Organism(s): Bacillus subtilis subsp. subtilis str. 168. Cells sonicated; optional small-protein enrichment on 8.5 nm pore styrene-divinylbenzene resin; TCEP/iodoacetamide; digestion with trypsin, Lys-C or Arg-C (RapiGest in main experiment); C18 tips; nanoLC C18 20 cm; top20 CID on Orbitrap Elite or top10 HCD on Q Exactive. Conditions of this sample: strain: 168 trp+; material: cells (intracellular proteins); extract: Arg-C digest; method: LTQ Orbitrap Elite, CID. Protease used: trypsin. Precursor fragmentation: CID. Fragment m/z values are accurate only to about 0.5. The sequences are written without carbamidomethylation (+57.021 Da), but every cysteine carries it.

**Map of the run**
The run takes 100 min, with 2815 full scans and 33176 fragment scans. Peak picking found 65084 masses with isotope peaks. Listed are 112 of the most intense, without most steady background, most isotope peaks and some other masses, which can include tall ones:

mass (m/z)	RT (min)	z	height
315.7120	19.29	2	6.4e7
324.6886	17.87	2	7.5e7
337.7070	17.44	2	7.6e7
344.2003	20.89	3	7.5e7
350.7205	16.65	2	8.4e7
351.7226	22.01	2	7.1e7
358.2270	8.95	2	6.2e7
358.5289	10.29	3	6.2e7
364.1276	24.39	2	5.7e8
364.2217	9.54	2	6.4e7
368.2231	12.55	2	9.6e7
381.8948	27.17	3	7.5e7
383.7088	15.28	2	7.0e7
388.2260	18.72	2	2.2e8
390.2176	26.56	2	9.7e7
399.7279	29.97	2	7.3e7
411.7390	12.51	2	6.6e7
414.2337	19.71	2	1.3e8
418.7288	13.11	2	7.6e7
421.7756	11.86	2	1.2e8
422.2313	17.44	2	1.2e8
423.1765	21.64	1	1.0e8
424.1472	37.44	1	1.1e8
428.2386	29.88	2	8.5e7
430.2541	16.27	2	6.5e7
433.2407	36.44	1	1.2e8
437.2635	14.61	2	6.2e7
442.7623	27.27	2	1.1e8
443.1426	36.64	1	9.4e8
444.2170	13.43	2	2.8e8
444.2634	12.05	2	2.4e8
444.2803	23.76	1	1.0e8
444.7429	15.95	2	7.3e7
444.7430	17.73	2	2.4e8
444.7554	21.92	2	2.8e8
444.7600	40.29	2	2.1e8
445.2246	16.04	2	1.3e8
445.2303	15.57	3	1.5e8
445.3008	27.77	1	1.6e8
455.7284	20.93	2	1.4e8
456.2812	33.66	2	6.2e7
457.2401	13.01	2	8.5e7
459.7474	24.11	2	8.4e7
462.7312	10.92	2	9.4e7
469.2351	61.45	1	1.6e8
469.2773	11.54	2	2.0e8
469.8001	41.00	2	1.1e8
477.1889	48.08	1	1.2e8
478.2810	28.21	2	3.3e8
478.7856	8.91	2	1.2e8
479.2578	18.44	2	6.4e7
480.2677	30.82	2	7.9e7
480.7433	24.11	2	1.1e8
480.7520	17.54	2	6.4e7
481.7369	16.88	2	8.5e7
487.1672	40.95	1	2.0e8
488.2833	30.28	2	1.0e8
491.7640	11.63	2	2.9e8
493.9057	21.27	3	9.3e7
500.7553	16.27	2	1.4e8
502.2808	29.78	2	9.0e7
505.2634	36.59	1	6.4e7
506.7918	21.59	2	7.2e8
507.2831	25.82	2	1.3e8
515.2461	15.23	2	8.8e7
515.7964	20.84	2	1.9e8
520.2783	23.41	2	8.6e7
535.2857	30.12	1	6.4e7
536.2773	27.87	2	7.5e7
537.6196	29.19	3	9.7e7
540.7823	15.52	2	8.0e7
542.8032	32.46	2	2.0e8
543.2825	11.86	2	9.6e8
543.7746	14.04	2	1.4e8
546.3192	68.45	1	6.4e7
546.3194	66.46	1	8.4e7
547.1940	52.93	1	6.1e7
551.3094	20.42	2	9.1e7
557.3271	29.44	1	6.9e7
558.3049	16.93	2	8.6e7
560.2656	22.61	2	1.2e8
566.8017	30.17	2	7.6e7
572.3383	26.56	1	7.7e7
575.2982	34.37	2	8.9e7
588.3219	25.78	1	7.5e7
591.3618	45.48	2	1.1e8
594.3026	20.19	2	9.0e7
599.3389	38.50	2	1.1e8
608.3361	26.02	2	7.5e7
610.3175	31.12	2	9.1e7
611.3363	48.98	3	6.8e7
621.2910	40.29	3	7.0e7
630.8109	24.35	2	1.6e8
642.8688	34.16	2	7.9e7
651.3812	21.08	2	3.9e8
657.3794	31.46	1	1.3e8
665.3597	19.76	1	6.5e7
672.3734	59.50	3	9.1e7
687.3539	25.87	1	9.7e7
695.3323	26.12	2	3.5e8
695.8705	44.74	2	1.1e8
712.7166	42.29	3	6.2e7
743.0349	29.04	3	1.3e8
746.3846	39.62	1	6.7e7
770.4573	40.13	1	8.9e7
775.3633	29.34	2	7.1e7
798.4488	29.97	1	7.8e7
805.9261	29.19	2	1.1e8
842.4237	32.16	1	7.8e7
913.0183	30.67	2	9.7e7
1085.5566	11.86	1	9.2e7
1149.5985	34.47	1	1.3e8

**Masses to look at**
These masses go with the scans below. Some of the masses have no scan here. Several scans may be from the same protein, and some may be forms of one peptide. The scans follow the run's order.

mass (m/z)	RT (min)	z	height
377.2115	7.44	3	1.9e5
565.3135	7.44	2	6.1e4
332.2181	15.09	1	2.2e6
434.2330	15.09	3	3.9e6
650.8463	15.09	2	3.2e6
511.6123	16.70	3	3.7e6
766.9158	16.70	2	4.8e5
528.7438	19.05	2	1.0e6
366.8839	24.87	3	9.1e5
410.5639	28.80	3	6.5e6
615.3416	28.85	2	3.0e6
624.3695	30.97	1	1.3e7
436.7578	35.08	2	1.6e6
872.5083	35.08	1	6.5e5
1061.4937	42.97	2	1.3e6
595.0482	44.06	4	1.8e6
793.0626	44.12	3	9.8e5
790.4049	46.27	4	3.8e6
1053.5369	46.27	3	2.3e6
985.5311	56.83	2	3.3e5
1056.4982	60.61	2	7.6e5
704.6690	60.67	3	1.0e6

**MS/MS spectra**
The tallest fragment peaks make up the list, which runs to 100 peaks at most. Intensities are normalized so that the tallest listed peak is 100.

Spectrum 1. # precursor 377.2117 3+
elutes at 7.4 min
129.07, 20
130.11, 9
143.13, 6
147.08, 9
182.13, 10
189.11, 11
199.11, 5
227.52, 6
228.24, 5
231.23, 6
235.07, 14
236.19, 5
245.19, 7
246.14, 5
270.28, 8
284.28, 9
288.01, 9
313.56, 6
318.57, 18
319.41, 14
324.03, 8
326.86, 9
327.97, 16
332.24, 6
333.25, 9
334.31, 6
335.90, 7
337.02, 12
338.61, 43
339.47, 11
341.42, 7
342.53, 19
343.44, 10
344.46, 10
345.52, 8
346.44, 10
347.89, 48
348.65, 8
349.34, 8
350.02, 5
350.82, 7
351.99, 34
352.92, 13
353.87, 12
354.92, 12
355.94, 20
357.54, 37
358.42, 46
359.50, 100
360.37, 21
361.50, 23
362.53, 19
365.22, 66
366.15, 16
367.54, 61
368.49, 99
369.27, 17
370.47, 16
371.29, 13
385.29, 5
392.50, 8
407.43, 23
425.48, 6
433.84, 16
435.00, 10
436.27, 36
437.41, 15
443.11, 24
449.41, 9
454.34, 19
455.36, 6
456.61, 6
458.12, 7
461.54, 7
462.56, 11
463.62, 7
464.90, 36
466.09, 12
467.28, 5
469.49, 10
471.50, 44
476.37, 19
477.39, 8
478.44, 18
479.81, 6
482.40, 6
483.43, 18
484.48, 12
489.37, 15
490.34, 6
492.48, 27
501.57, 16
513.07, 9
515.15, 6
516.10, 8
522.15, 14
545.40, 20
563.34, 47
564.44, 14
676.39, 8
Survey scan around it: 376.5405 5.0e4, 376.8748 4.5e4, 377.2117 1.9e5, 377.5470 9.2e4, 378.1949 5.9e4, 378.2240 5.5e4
Ion assignments: 147.08 = y1; 189.11 = b2; 284.28 = b5++; 327.97 = b6++; 338.61 = y6++; 392.50 = b7++; 407.43 = y7++; 436.27 = b4-H2O; 454.34 = b4; 455.36 = b4 isotope; 471.50 = y8++; 476.37 = y4; 477.39 = y4 isotope; 492.48 = b9++; 522.15 = y9++; 563.34 = y5; 564.44 = y5 isotope; 676.39 = y6
Proposed peptides: {"STKHISETVK": "near certain, 99%"}
Source protein: Methyl-accepting chemotaxis protein McpC (mcpC, P54576)

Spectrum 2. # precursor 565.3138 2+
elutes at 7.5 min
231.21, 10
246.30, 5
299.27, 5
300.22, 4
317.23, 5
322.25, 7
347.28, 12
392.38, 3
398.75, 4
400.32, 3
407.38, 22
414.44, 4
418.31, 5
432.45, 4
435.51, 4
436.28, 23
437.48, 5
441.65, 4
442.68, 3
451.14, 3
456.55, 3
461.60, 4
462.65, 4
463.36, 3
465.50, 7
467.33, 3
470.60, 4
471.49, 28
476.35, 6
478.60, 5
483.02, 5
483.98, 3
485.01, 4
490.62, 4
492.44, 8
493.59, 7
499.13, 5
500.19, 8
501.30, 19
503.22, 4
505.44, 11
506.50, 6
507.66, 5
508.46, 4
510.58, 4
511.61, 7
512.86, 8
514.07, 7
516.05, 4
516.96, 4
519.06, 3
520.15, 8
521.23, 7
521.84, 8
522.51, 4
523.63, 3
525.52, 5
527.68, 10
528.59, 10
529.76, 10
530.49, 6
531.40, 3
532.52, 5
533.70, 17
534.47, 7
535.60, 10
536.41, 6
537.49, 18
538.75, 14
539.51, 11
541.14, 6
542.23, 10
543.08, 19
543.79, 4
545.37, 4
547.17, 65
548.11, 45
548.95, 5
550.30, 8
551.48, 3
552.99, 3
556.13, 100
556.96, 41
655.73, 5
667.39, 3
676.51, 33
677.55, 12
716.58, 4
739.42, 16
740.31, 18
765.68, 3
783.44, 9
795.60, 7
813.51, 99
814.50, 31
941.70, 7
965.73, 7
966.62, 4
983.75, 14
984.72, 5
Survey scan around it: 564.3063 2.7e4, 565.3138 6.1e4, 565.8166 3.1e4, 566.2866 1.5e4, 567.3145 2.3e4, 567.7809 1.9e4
The same neutral mass as scan 1, at another charge and at about the same time. The peaks in common include scan 1's y4, y6, y7++, y8++ and y9++.
Ion assignments: 246.30 = y2; 299.27 = b3-H2O; 317.23 = b3; 347.28 = y3; 407.38 = y7++; 436.28 = b4-H2O; 471.49 = y8++; 476.35 = y4; 521.84 = y9++; 545.37 = y5-H2O; 550.30 = b5-NH3; 551.48 = b5-NH3 isotope; 556.13 = precursor-H2O++; 676.51 = y6; 677.55 = y6 isotope; 783.44 = b7; 795.60 = y7-H2O; 813.51 = y7; 814.50 = y7 isotope; 941.70 = y8; 983.75 = b9; 984.72 = b9 isotope
Proposed peptides: {"STKHISETVK": "near certain, 99%"}
Source protein: Methyl-accepting chemotaxis protein McpC (mcpC, P54576)

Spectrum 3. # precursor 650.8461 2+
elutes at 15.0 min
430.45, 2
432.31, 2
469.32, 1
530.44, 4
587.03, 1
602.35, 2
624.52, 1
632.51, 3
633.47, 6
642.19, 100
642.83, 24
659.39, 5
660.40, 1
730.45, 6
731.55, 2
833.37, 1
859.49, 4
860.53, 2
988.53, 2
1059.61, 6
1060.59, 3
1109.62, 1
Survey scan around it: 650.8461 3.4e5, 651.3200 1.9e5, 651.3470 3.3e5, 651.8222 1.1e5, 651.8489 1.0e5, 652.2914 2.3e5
Ion assignments: 432.31 = y3; 530.44 = y10++; 602.35 = y5; 642.19 = precursor-H2O++; 642.83 = precursor-NH3++; 659.39 = y6; 660.40 = y6 isotope; 730.45 = y7; 731.55 = y7 isotope; 859.49 = y8; 860.53 = y8 isotope; 988.53 = y9; 1059.61 = y10; 1060.59 = y10 isotope
Proposed peptides: {"QIAEEAGGIKER": "near certain, 99%"}
Source protein: Methyl-accepting chemotaxis protein McpC (mcpC, P54576)

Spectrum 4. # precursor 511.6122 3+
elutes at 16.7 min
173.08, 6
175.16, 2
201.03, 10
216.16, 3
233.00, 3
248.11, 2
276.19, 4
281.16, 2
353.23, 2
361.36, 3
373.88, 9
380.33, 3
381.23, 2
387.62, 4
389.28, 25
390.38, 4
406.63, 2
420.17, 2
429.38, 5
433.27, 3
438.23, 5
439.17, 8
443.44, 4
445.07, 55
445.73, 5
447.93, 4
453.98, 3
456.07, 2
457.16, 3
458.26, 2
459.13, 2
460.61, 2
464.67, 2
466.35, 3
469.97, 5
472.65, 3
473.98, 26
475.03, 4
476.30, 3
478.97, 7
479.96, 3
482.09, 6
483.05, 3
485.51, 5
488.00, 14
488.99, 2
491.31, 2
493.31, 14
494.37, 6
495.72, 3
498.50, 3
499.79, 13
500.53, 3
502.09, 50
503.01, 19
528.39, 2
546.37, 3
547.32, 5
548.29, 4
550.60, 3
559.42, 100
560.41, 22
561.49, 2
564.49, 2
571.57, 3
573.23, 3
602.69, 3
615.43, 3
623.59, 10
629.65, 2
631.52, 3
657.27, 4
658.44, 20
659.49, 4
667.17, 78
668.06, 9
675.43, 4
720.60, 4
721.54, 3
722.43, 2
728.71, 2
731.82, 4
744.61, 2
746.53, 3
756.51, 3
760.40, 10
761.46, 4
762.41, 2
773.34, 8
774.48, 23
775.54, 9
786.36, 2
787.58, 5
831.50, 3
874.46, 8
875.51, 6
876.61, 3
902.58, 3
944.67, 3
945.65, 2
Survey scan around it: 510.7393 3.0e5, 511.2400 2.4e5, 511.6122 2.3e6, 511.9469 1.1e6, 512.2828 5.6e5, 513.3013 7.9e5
Ion assignments: 175.16 = y1; 201.03 = b2; 276.19 = y2; 373.88 = b7++; 389.28 = y3; 390.38 = y3 isotope; 445.07 = y12+++; 488.00 = b9++ or y13+++; 502.09 = y4; 503.01 = y4 isotope; 559.42 = y5 or y10++; 623.59 = y11++; 658.44 = y6; 659.49 = y6 isotope; 667.17 = y12++; 787.58 = y7; 902.58 = y8
Proposed peptides: {"AESKSKDEVGILTR": "near certain, 99%"}
Source protein: Methyl-accepting chemotaxis protein McpC (mcpC, P54576)

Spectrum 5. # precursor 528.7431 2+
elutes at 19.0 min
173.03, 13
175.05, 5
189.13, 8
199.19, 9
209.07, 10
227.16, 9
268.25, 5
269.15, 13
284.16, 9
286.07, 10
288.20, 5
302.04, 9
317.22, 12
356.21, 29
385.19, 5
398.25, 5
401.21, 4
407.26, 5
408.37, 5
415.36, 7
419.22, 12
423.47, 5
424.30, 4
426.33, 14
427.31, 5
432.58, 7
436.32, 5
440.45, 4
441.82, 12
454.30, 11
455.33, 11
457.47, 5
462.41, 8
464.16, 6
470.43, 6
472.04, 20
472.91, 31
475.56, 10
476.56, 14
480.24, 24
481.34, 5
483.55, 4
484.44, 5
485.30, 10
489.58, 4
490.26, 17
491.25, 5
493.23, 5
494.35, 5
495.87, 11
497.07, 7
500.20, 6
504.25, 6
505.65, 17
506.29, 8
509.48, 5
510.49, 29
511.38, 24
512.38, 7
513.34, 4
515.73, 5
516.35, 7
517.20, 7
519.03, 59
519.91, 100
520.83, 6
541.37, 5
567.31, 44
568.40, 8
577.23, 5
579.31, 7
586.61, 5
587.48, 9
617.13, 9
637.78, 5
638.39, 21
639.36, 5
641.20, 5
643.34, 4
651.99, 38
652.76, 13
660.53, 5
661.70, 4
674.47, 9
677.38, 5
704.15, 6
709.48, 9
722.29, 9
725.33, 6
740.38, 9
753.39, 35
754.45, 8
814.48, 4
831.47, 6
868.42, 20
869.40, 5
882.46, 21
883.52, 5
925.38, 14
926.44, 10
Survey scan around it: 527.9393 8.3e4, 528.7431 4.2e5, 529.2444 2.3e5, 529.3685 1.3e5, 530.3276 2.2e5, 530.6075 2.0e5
Ion assignments: 175.05 = b2; 189.13 = y2; 284.16 = y5++; 286.07 = b3-H2O; 317.22 = y3; 401.21 = b4-H2O; 419.22 = b4; 441.82 = y8++; 480.24 = y4; 481.34 = y4 isotope; 485.30 = y9++; 490.26 = b5; 491.25 = b5 isotope; 519.91 = precursor-H2O++; 567.31 = y5; 568.40 = y5 isotope; 577.23 = b6; 638.39 = y6; 639.36 = y6 isotope; 722.29 = b7-H2O; 740.38 = b7; 753.39 = y7; 754.45 = y7 isotope; 868.42 = b8; 869.40 = b8 isotope; 882.46 = y8; 883.52 = y8 isotope; 925.38 = b9; 926.44 = b9 isotope
Proposed peptides: {"SSEDASYKGL": "near certain, 99%"}
Source protein: Methyl-accepting chemotaxis protein McpC (mcpC, P54576)

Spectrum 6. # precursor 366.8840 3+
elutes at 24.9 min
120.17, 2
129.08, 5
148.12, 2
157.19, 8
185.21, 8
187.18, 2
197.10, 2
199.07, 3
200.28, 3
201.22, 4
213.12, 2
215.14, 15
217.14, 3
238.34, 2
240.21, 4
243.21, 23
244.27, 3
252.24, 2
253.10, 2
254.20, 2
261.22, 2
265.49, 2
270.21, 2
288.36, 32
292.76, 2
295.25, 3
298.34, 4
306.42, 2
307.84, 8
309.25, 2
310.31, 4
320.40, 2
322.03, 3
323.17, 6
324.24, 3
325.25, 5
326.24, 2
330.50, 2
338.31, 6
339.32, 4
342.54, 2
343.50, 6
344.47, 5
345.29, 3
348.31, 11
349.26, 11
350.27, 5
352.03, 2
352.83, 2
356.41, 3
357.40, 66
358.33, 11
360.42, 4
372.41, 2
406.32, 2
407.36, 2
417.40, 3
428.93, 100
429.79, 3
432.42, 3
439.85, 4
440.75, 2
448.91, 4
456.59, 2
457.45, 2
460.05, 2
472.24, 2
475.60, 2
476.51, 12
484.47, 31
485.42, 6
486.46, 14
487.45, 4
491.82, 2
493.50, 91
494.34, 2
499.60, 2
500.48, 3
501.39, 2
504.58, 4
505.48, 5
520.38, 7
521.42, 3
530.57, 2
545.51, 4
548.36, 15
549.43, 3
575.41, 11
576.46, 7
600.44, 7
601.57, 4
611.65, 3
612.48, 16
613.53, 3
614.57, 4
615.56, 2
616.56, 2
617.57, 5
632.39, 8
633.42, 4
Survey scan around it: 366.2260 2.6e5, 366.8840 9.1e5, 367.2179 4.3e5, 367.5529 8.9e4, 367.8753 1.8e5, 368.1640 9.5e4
Ion assignments: 148.12 = y1; 215.14 = a2; 428.93 = y7++; 476.51 = b8++; 484.47 = y8-H2O++; 486.46 = y4; 487.45 = y4 isotope; 493.50 = y8++; 614.57 = y5; 615.56 = y5 isotope
Proposed peptides: {"IEIEKPKIE": "near certain, 99%"}
Source protein: DNA-directed RNA polymerase subunit alpha (rpoA, P20429)

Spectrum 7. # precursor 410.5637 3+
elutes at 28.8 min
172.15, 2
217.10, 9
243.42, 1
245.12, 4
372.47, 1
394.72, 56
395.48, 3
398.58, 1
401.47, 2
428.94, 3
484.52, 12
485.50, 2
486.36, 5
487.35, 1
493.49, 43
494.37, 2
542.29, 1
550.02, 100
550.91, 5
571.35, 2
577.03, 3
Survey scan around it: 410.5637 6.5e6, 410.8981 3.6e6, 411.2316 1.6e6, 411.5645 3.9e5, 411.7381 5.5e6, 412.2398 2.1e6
Compared with scan 6, this peptide measures about 131.04 Da heavier. Shared peaks include that scan's y4, y7++ and y8++.
Ion assignments: 217.10 = a2; 245.12 = b2; 428.94 = y7++; 484.52 = y8-H2O++; 486.36 = y4; 493.49 = y8++; 550.02 = y9++
Proposed peptides: {"MIEIEKPKIE": "near certain, 99%"}
Source protein: DNA-directed RNA polymerase subunit alpha (rpoA, P20429)

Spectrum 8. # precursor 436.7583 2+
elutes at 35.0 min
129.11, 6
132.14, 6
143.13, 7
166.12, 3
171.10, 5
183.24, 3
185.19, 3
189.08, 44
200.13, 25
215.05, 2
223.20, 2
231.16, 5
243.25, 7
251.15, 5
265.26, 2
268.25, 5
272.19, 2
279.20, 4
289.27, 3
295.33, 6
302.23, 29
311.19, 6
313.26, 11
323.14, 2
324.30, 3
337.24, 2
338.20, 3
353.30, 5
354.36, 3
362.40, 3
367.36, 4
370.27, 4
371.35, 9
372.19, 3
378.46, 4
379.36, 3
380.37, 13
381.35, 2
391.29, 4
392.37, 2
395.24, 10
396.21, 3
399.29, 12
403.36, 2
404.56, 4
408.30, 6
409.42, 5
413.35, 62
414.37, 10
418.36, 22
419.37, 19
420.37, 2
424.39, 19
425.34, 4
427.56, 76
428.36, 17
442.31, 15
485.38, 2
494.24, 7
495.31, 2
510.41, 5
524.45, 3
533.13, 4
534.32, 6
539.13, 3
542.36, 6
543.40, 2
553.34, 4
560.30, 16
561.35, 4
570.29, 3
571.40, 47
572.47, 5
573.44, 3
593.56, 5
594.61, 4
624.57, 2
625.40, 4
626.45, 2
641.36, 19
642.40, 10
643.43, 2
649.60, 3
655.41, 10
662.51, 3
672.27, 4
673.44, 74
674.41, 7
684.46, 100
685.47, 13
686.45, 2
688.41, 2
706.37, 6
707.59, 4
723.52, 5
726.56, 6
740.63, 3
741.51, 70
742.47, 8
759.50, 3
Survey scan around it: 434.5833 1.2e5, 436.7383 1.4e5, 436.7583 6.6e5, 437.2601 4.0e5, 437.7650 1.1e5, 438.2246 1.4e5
Ion assignments: 132.14 = y1; 171.10 = y2-H2O; 183.24 = b2-NH3; 189.08 = y2; 200.13 = b2; 295.33 = b3-H2O; 302.23 = y3; 313.26 = b3; 371.35 = b7++; 424.39 = b4-H2O; 427.56 = precursor-H2O++; 442.31 = b4; 542.36 = y5-H2O; 543.40 = y5-H2O isotope; 553.34 = b5-H2O; 560.30 = y5; 561.35 = y5 isotope; 571.40 = b5; 572.47 = b5 isotope; 655.41 = y6-H2O; 673.44 = y6; 674.41 = y6 isotope; 684.46 = b6; 685.47 = b6 isotope; 741.51 = b7; 742.47 = b7 isotope
Proposed peptides: {"AKLEELGL": "near certain, 99%"}
Source protein: DNA-directed RNA polymerase subunit alpha (rpoA, P20429)

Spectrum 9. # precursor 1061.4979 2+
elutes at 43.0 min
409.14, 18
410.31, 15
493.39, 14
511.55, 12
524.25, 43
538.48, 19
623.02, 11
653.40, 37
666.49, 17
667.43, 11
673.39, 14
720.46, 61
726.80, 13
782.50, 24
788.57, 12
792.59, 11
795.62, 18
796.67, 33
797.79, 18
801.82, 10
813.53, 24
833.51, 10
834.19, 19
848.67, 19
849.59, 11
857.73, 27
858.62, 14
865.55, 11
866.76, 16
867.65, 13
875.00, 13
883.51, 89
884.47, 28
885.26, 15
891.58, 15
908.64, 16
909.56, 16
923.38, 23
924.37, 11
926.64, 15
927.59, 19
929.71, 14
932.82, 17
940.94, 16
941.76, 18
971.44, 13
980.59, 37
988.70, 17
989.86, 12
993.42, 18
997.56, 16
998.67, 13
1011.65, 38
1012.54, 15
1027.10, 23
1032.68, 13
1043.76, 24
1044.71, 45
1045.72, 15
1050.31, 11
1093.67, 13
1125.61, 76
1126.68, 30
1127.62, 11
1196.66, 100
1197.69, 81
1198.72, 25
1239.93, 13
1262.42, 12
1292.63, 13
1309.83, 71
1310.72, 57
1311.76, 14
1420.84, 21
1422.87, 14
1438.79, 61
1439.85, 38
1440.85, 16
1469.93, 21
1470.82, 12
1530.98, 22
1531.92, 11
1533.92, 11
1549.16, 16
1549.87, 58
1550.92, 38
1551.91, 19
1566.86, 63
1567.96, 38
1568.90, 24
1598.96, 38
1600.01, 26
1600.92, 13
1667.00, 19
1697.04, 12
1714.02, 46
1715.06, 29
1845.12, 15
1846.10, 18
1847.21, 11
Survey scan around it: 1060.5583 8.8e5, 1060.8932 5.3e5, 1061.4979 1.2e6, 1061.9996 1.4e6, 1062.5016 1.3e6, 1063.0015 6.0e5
Ion assignments: 524.25 = y4; 538.48 = b6-H2O; 653.40 = y5; 666.49 = b7-H2O; 782.50 = y6; 795.62 = b8-H2O; 813.53 = b8; 833.51 = y14++; 883.51 = y7; 884.47 = y7 isotope; 908.64 = b9-H2O; 926.64 = b9; 980.59 = b10-NH3; 988.70 = b18++ or y17-H2O++; 997.56 = b10 or y17++; 1011.65 = y8; 1012.54 = y8 isotope; 1093.67 = b11-H2O; 1125.61 = y9; 1126.68 = y9 isotope; 1196.66 = y10; 1197.69 = y10 isotope; 1239.93 = b12; 1309.83 = y11; 1310.72 = y11 isotope; 1438.79 = y12; 1439.85 = y12 isotope; 1469.93 = b14; 1470.82 = b14 isotope; 1549.87 = y13-NH3; 1550.92 = y13-NH3 isotope; 1566.86 = y13; 1567.96 = y13 isotope; 1598.96 = b15; 1600.01 = b15 isotope; 1714.02 = b16; 1715.06 = b16 isotope; 1845.12 = b17; 1846.10 = b17 isotope
Proposed peptides: {"AGINTVQELANKTEEDMMK": "very likely, 90%"}
Source protein: DNA-directed RNA polymerase subunit alpha (rpoA, P20429)

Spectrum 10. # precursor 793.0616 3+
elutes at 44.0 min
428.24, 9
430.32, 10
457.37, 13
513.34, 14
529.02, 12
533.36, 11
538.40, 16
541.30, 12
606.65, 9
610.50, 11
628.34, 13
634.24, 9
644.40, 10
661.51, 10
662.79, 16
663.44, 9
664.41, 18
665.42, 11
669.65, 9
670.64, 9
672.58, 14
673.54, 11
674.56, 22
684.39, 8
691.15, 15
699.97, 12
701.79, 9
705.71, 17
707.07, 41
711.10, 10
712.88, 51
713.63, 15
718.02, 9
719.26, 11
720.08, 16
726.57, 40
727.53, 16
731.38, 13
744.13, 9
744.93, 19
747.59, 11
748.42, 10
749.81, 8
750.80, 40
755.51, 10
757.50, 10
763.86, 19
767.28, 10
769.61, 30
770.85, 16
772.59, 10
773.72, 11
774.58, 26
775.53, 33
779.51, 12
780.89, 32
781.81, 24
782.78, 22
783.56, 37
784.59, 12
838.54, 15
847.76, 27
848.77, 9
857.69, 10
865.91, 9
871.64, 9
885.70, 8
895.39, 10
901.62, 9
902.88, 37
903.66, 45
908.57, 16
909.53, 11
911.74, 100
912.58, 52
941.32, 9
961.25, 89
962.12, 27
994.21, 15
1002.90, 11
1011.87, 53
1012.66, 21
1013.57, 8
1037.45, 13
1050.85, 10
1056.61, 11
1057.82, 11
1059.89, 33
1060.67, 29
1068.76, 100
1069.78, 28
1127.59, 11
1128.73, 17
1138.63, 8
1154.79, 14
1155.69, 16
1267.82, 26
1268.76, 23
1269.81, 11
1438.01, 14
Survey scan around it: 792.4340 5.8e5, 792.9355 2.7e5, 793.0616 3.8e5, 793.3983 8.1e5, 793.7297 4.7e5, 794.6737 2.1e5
Against scan 9, the neutral mass is about 255.18 Da heavier. Moved by the same mass, divided by the ion's charge: scan 9's y4 to 779.51 (y6 here), y6 to 1037.45 (y8 here), y7 to 1138.63 (y9 here), y14++ to 961.25 (y16++ here).
Ion assignments: 457.37 = b5; 533.36 = y4; 664.41 = y5; 684.39 = b7; 691.15 = y11++; 712.88 = y18+++; 726.57 = y12++; 750.80 = y19+++; 769.61 = y20+++; 779.51 = y6; 847.76 = y14++; 857.69 = b16++; 908.57 = y7 or b9-H2O; 911.74 = y15++; 961.25 = y16++; 1011.87 = y17++; 1037.45 = y8; 1068.76 = y18++; 1138.63 = y9
Proposed peptides: {"AGINTVQELANKTEEDMMKVR": "near certain, 99%"}
Source protein: DNA-directed RNA polymerase subunit alpha (rpoA, P20429)

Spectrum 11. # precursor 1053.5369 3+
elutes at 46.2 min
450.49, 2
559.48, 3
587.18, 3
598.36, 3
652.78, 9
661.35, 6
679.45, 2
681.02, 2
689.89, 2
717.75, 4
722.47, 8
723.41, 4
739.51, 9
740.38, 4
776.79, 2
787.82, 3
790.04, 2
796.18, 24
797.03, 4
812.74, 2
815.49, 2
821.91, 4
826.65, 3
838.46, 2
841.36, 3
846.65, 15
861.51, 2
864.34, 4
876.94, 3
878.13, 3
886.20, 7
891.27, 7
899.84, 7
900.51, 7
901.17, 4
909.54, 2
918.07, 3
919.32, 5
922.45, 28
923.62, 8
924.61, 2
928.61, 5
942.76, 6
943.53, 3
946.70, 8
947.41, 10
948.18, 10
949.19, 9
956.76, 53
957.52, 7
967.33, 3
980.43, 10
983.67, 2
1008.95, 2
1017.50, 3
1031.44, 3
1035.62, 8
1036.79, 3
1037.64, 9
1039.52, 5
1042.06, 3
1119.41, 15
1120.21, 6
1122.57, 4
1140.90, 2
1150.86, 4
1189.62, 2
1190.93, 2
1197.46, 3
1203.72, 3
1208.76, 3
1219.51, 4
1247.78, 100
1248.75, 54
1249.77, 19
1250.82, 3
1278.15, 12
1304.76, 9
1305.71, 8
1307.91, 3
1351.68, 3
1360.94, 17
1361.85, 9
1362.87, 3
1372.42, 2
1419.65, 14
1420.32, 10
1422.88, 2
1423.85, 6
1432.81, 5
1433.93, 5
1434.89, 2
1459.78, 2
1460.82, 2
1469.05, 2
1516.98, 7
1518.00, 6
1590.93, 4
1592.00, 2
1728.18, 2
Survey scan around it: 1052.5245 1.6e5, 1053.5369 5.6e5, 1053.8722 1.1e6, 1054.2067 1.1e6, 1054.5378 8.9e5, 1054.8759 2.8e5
Ion assignments: 559.48 = y5; 652.78 = b12++; 722.47 = y6; 723.41 = y6 isotope; 922.45 = y8; 923.62 = y8 isotope; 956.76 = b18++; 980.43 = y27+++; 1037.64 = y9; 1119.41 = b21++; 1150.86 = y10; 1189.62 = b11; 1247.78 = y11; 1248.75 = y11 isotope; 1278.15 = y23++; 1304.76 = b12; 1305.71 = b12 isotope; 1360.94 = y12; 1361.85 = y12 isotope; 1419.65 = y26++; 1432.81 = b13; 1433.93 = b13 isotope; 1516.98 = y14; 1518.00 = y14 isotope
Proposed peptides: {"GYTPADANKRDDQPIGVIPIDSIYTPVSR": "near certain, 99%"}
Source protein: DNA-directed RNA polymerase subunit alpha (rpoA, P20429)

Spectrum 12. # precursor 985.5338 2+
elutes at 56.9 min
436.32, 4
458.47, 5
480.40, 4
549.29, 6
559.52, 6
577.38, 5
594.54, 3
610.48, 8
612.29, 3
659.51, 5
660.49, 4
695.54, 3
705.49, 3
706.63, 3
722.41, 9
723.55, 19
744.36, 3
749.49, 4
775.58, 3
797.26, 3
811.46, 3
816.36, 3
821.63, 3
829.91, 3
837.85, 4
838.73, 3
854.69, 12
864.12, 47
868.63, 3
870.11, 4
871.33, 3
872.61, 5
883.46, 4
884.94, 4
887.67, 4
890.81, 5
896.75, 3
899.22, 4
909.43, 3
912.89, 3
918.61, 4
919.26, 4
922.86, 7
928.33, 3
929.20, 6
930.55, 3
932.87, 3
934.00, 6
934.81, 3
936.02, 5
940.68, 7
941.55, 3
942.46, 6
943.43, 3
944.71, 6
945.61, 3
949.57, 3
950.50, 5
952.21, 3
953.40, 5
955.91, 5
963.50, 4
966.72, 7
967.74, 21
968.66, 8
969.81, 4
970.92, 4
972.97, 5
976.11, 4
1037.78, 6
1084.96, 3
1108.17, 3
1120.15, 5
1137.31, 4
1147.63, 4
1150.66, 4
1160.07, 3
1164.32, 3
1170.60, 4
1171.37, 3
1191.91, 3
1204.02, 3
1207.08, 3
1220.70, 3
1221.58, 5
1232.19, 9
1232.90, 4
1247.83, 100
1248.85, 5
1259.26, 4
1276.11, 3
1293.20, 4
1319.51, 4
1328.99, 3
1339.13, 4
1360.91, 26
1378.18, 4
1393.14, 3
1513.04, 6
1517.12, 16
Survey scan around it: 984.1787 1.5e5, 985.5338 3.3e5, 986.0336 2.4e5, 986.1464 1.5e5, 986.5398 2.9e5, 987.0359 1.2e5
Relative to scan 11, the neutral mass is about 1188.54 Da lighter. Shared peaks include scan 11's y5, y6, y9, y11, y12 and y14.
Ion assignments: 436.32 = b4-H2O; 458.47 = y4; 559.52 = y5; 610.48 = b6; 722.41 = y6; 723.55 = b7; 864.12 = y16++; 1037.78 = y9; 1247.83 = y11; 1360.91 = y12; 1513.04 = b14; 1517.12 = y14
Proposed peptides: {"DQPIGVIPIDSIYTPVSR": "near certain, 99%"}
Source protein: DNA-directed RNA polymerase subunit alpha (rpoA, P20429)

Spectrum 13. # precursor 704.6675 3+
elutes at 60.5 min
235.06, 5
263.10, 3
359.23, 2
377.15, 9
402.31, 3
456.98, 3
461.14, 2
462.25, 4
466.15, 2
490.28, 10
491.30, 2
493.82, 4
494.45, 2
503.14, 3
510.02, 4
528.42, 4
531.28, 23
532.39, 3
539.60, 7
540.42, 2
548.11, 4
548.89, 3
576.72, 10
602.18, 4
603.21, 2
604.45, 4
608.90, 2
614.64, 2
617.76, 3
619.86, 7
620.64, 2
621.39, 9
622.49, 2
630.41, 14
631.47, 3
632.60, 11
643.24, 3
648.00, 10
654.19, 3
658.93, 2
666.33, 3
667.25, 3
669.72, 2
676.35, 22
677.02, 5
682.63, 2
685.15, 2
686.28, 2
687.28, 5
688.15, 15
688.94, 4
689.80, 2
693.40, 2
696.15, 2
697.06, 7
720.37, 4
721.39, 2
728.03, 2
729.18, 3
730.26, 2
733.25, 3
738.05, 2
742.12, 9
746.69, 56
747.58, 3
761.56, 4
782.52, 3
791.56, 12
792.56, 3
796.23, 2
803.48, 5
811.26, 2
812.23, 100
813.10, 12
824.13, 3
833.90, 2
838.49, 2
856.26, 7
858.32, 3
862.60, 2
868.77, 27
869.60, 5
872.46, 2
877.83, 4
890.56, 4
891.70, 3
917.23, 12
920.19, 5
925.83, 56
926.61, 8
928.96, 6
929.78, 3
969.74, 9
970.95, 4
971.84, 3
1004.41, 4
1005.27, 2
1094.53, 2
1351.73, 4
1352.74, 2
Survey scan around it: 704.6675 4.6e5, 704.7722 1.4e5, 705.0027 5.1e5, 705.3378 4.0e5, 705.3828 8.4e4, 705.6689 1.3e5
Ion assignments: 235.06 = a2; 263.10 = b2; 377.15 = b3; 402.31 = y3; 490.28 = b4; 491.30 = b4 isotope; 531.28 = y4; 532.39 = y4 isotope; 621.39 = b5; 622.49 = b5 isotope; 630.41 = y5; 631.47 = y5 isotope; 632.60 = y10++; 676.35 = b11++; 688.15 = y11-H2O++; 697.06 = y11++; 720.37 = b6; 721.39 = b6 isotope; 742.12 = b12++; 746.69 = y12++; 761.56 = y6; 791.56 = b13++; 812.23 = y13++; 868.77 = y14++; 890.56 = y7; 925.83 = y15++; 969.74 = b16++; 1094.53 = b9; 1351.73 = b11; 1352.74 = b11 isotope
Proposed peptides: {"DFNLMVENMKEMVEQVR": "near certain, 99%"}
Source protein: Methyl-accepting chemotaxis protein McpC (mcpC, P54576)

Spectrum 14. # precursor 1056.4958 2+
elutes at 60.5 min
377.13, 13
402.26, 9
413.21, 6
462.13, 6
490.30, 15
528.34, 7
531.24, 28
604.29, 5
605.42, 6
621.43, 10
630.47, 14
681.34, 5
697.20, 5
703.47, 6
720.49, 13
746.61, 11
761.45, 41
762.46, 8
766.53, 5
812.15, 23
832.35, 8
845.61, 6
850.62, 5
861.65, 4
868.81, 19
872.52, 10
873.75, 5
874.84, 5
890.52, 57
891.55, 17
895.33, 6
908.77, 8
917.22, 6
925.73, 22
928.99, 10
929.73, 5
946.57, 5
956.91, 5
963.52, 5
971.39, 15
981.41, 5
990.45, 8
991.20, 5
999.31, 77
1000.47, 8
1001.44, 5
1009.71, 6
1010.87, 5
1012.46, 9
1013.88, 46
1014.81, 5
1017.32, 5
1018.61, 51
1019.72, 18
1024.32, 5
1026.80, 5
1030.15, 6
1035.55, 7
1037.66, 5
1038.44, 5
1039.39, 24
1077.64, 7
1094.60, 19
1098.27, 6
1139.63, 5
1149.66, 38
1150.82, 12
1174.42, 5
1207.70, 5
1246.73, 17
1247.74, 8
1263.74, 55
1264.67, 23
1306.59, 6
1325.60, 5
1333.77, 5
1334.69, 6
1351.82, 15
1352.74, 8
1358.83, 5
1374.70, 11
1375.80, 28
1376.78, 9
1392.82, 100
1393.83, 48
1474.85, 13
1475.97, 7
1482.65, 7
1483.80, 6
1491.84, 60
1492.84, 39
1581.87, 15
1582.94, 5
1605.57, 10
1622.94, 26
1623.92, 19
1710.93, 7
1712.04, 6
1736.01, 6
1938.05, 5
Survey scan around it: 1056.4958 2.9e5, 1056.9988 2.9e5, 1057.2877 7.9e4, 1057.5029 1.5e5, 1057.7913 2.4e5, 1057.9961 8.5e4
Same neutral mass as scan 13, in a different charge state and at about the same time. Shared peaks include scan 13's y4, y5, y6, y7, y12++, y13++, y14++ and y15++.
Ion assignments: 377.13 = b3; 402.26 = y3; 490.30 = b4; 531.24 = y4; 604.29 = b5-NH3; 621.43 = b5; 630.47 = y5; 703.47 = b6-NH3; 720.49 = b6; 746.61 = y12++; 761.45 = y6; 762.46 = y6 isotope; 812.15 = y13++; 832.35 = b7-NH3; 868.81 = y14++; 872.52 = y7-H2O; 890.52 = y7; 891.55 = y7 isotope; 925.73 = y15++; 946.57 = b8-NH3; 963.52 = b8; 999.31 = y16++; 1018.61 = y8; 1019.72 = y8 isotope; 1077.64 = b9-NH3; 1094.60 = b9; 1149.66 = y9; 1150.82 = y9 isotope; 1246.73 = y10-NH3; 1247.74 = y10-NH3 isotope; 1263.74 = y10; 1264.67 = y10 isotope; 1333.77 = b11-H2O; 1334.69 = b11-NH3; 1351.82 = b11; 1352.74 = b11 isotope; 1374.70 = y11-H2O; 1375.80 = y11-NH3; 1376.78 = y11-NH3 isotope; 1392.82 = y11; 1393.83 = y11 isotope; 1474.85 = y12-NH3; 1475.97 = y12-NH3 isotope; 1482.65 = b12; 1483.80 = b12 isotope; 1491.84 = y12; 1492.84 = y12 isotope; 1581.87 = b13; 1582.94 = b13 isotope; 1622.94 = y13; 1623.92 = y13 isotope; 1710.93 = b14; 1712.04 = b14 isotope; 1736.01 = y14; 1938.05 = b16
Proposed peptides: {"DFNLMVENMKEMVEQVR": "near certain, 99%"}
Source protein: Methyl-accepting chemotaxis protein McpC (mcpC, P54576)

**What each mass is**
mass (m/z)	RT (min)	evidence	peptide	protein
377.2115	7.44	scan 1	STKHISETVK	mcpC
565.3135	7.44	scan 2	STKHISETVK	mcpC
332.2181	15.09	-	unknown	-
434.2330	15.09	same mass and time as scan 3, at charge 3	QIAEEAGGIKER	mcpC
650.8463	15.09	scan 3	QIAEEAGGIKER	mcpC
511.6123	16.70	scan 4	AESKSKDEVGILTR	mcpC
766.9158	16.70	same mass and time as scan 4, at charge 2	AESKSKDEVGILTR	mcpC
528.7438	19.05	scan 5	SSEDASYKGL	mcpC
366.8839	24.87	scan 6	IEIEKPKIE	rpoA
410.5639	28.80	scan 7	MIEIEKPKIE	rpoA
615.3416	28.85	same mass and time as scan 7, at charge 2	MIEIEKPKIE	rpoA
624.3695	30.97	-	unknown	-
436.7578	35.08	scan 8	AKLEELGL	rpoA
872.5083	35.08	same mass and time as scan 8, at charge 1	AKLEELGL	rpoA
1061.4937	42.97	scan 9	AGINTVQELANKTEEDMMK	rpoA
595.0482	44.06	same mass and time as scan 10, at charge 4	AGINTVQELANKTEEDMMKVR	rpoA
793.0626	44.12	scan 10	AGINTVQELANKTEEDMMKVR	rpoA
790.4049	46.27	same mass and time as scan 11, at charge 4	GYTPADANKRDDQPIGVIPIDSIYTPVSR	rpoA
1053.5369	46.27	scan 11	GYTPADANKRDDQPIGVIPIDSIYTPVSR	rpoA
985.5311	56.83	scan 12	DQPIGVIPIDSIYTPVSR	rpoA
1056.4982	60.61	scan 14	DFNLMVENMKEMVEQVR	mcpC
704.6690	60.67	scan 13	DFNLMVENMKEMVEQVR	mcpC

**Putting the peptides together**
- Scans 1, 2, 3, 4, 5, 13 and 14: 5 peptides of Methyl-accepting chemotaxis protein McpC (mcpC, P54576). These scans cover residues 323-353, 414-425, 428-437 and 523-532 of its 655 residues.
- Scans 6, 7, 8, 9, 10, 11 and 12: 7 peptides of DNA-directed RNA polymerase subunit alpha (rpoA, P20429). These scans cover residues 1-10, 147-175, 269-289 and 301-308 of its 314 residues.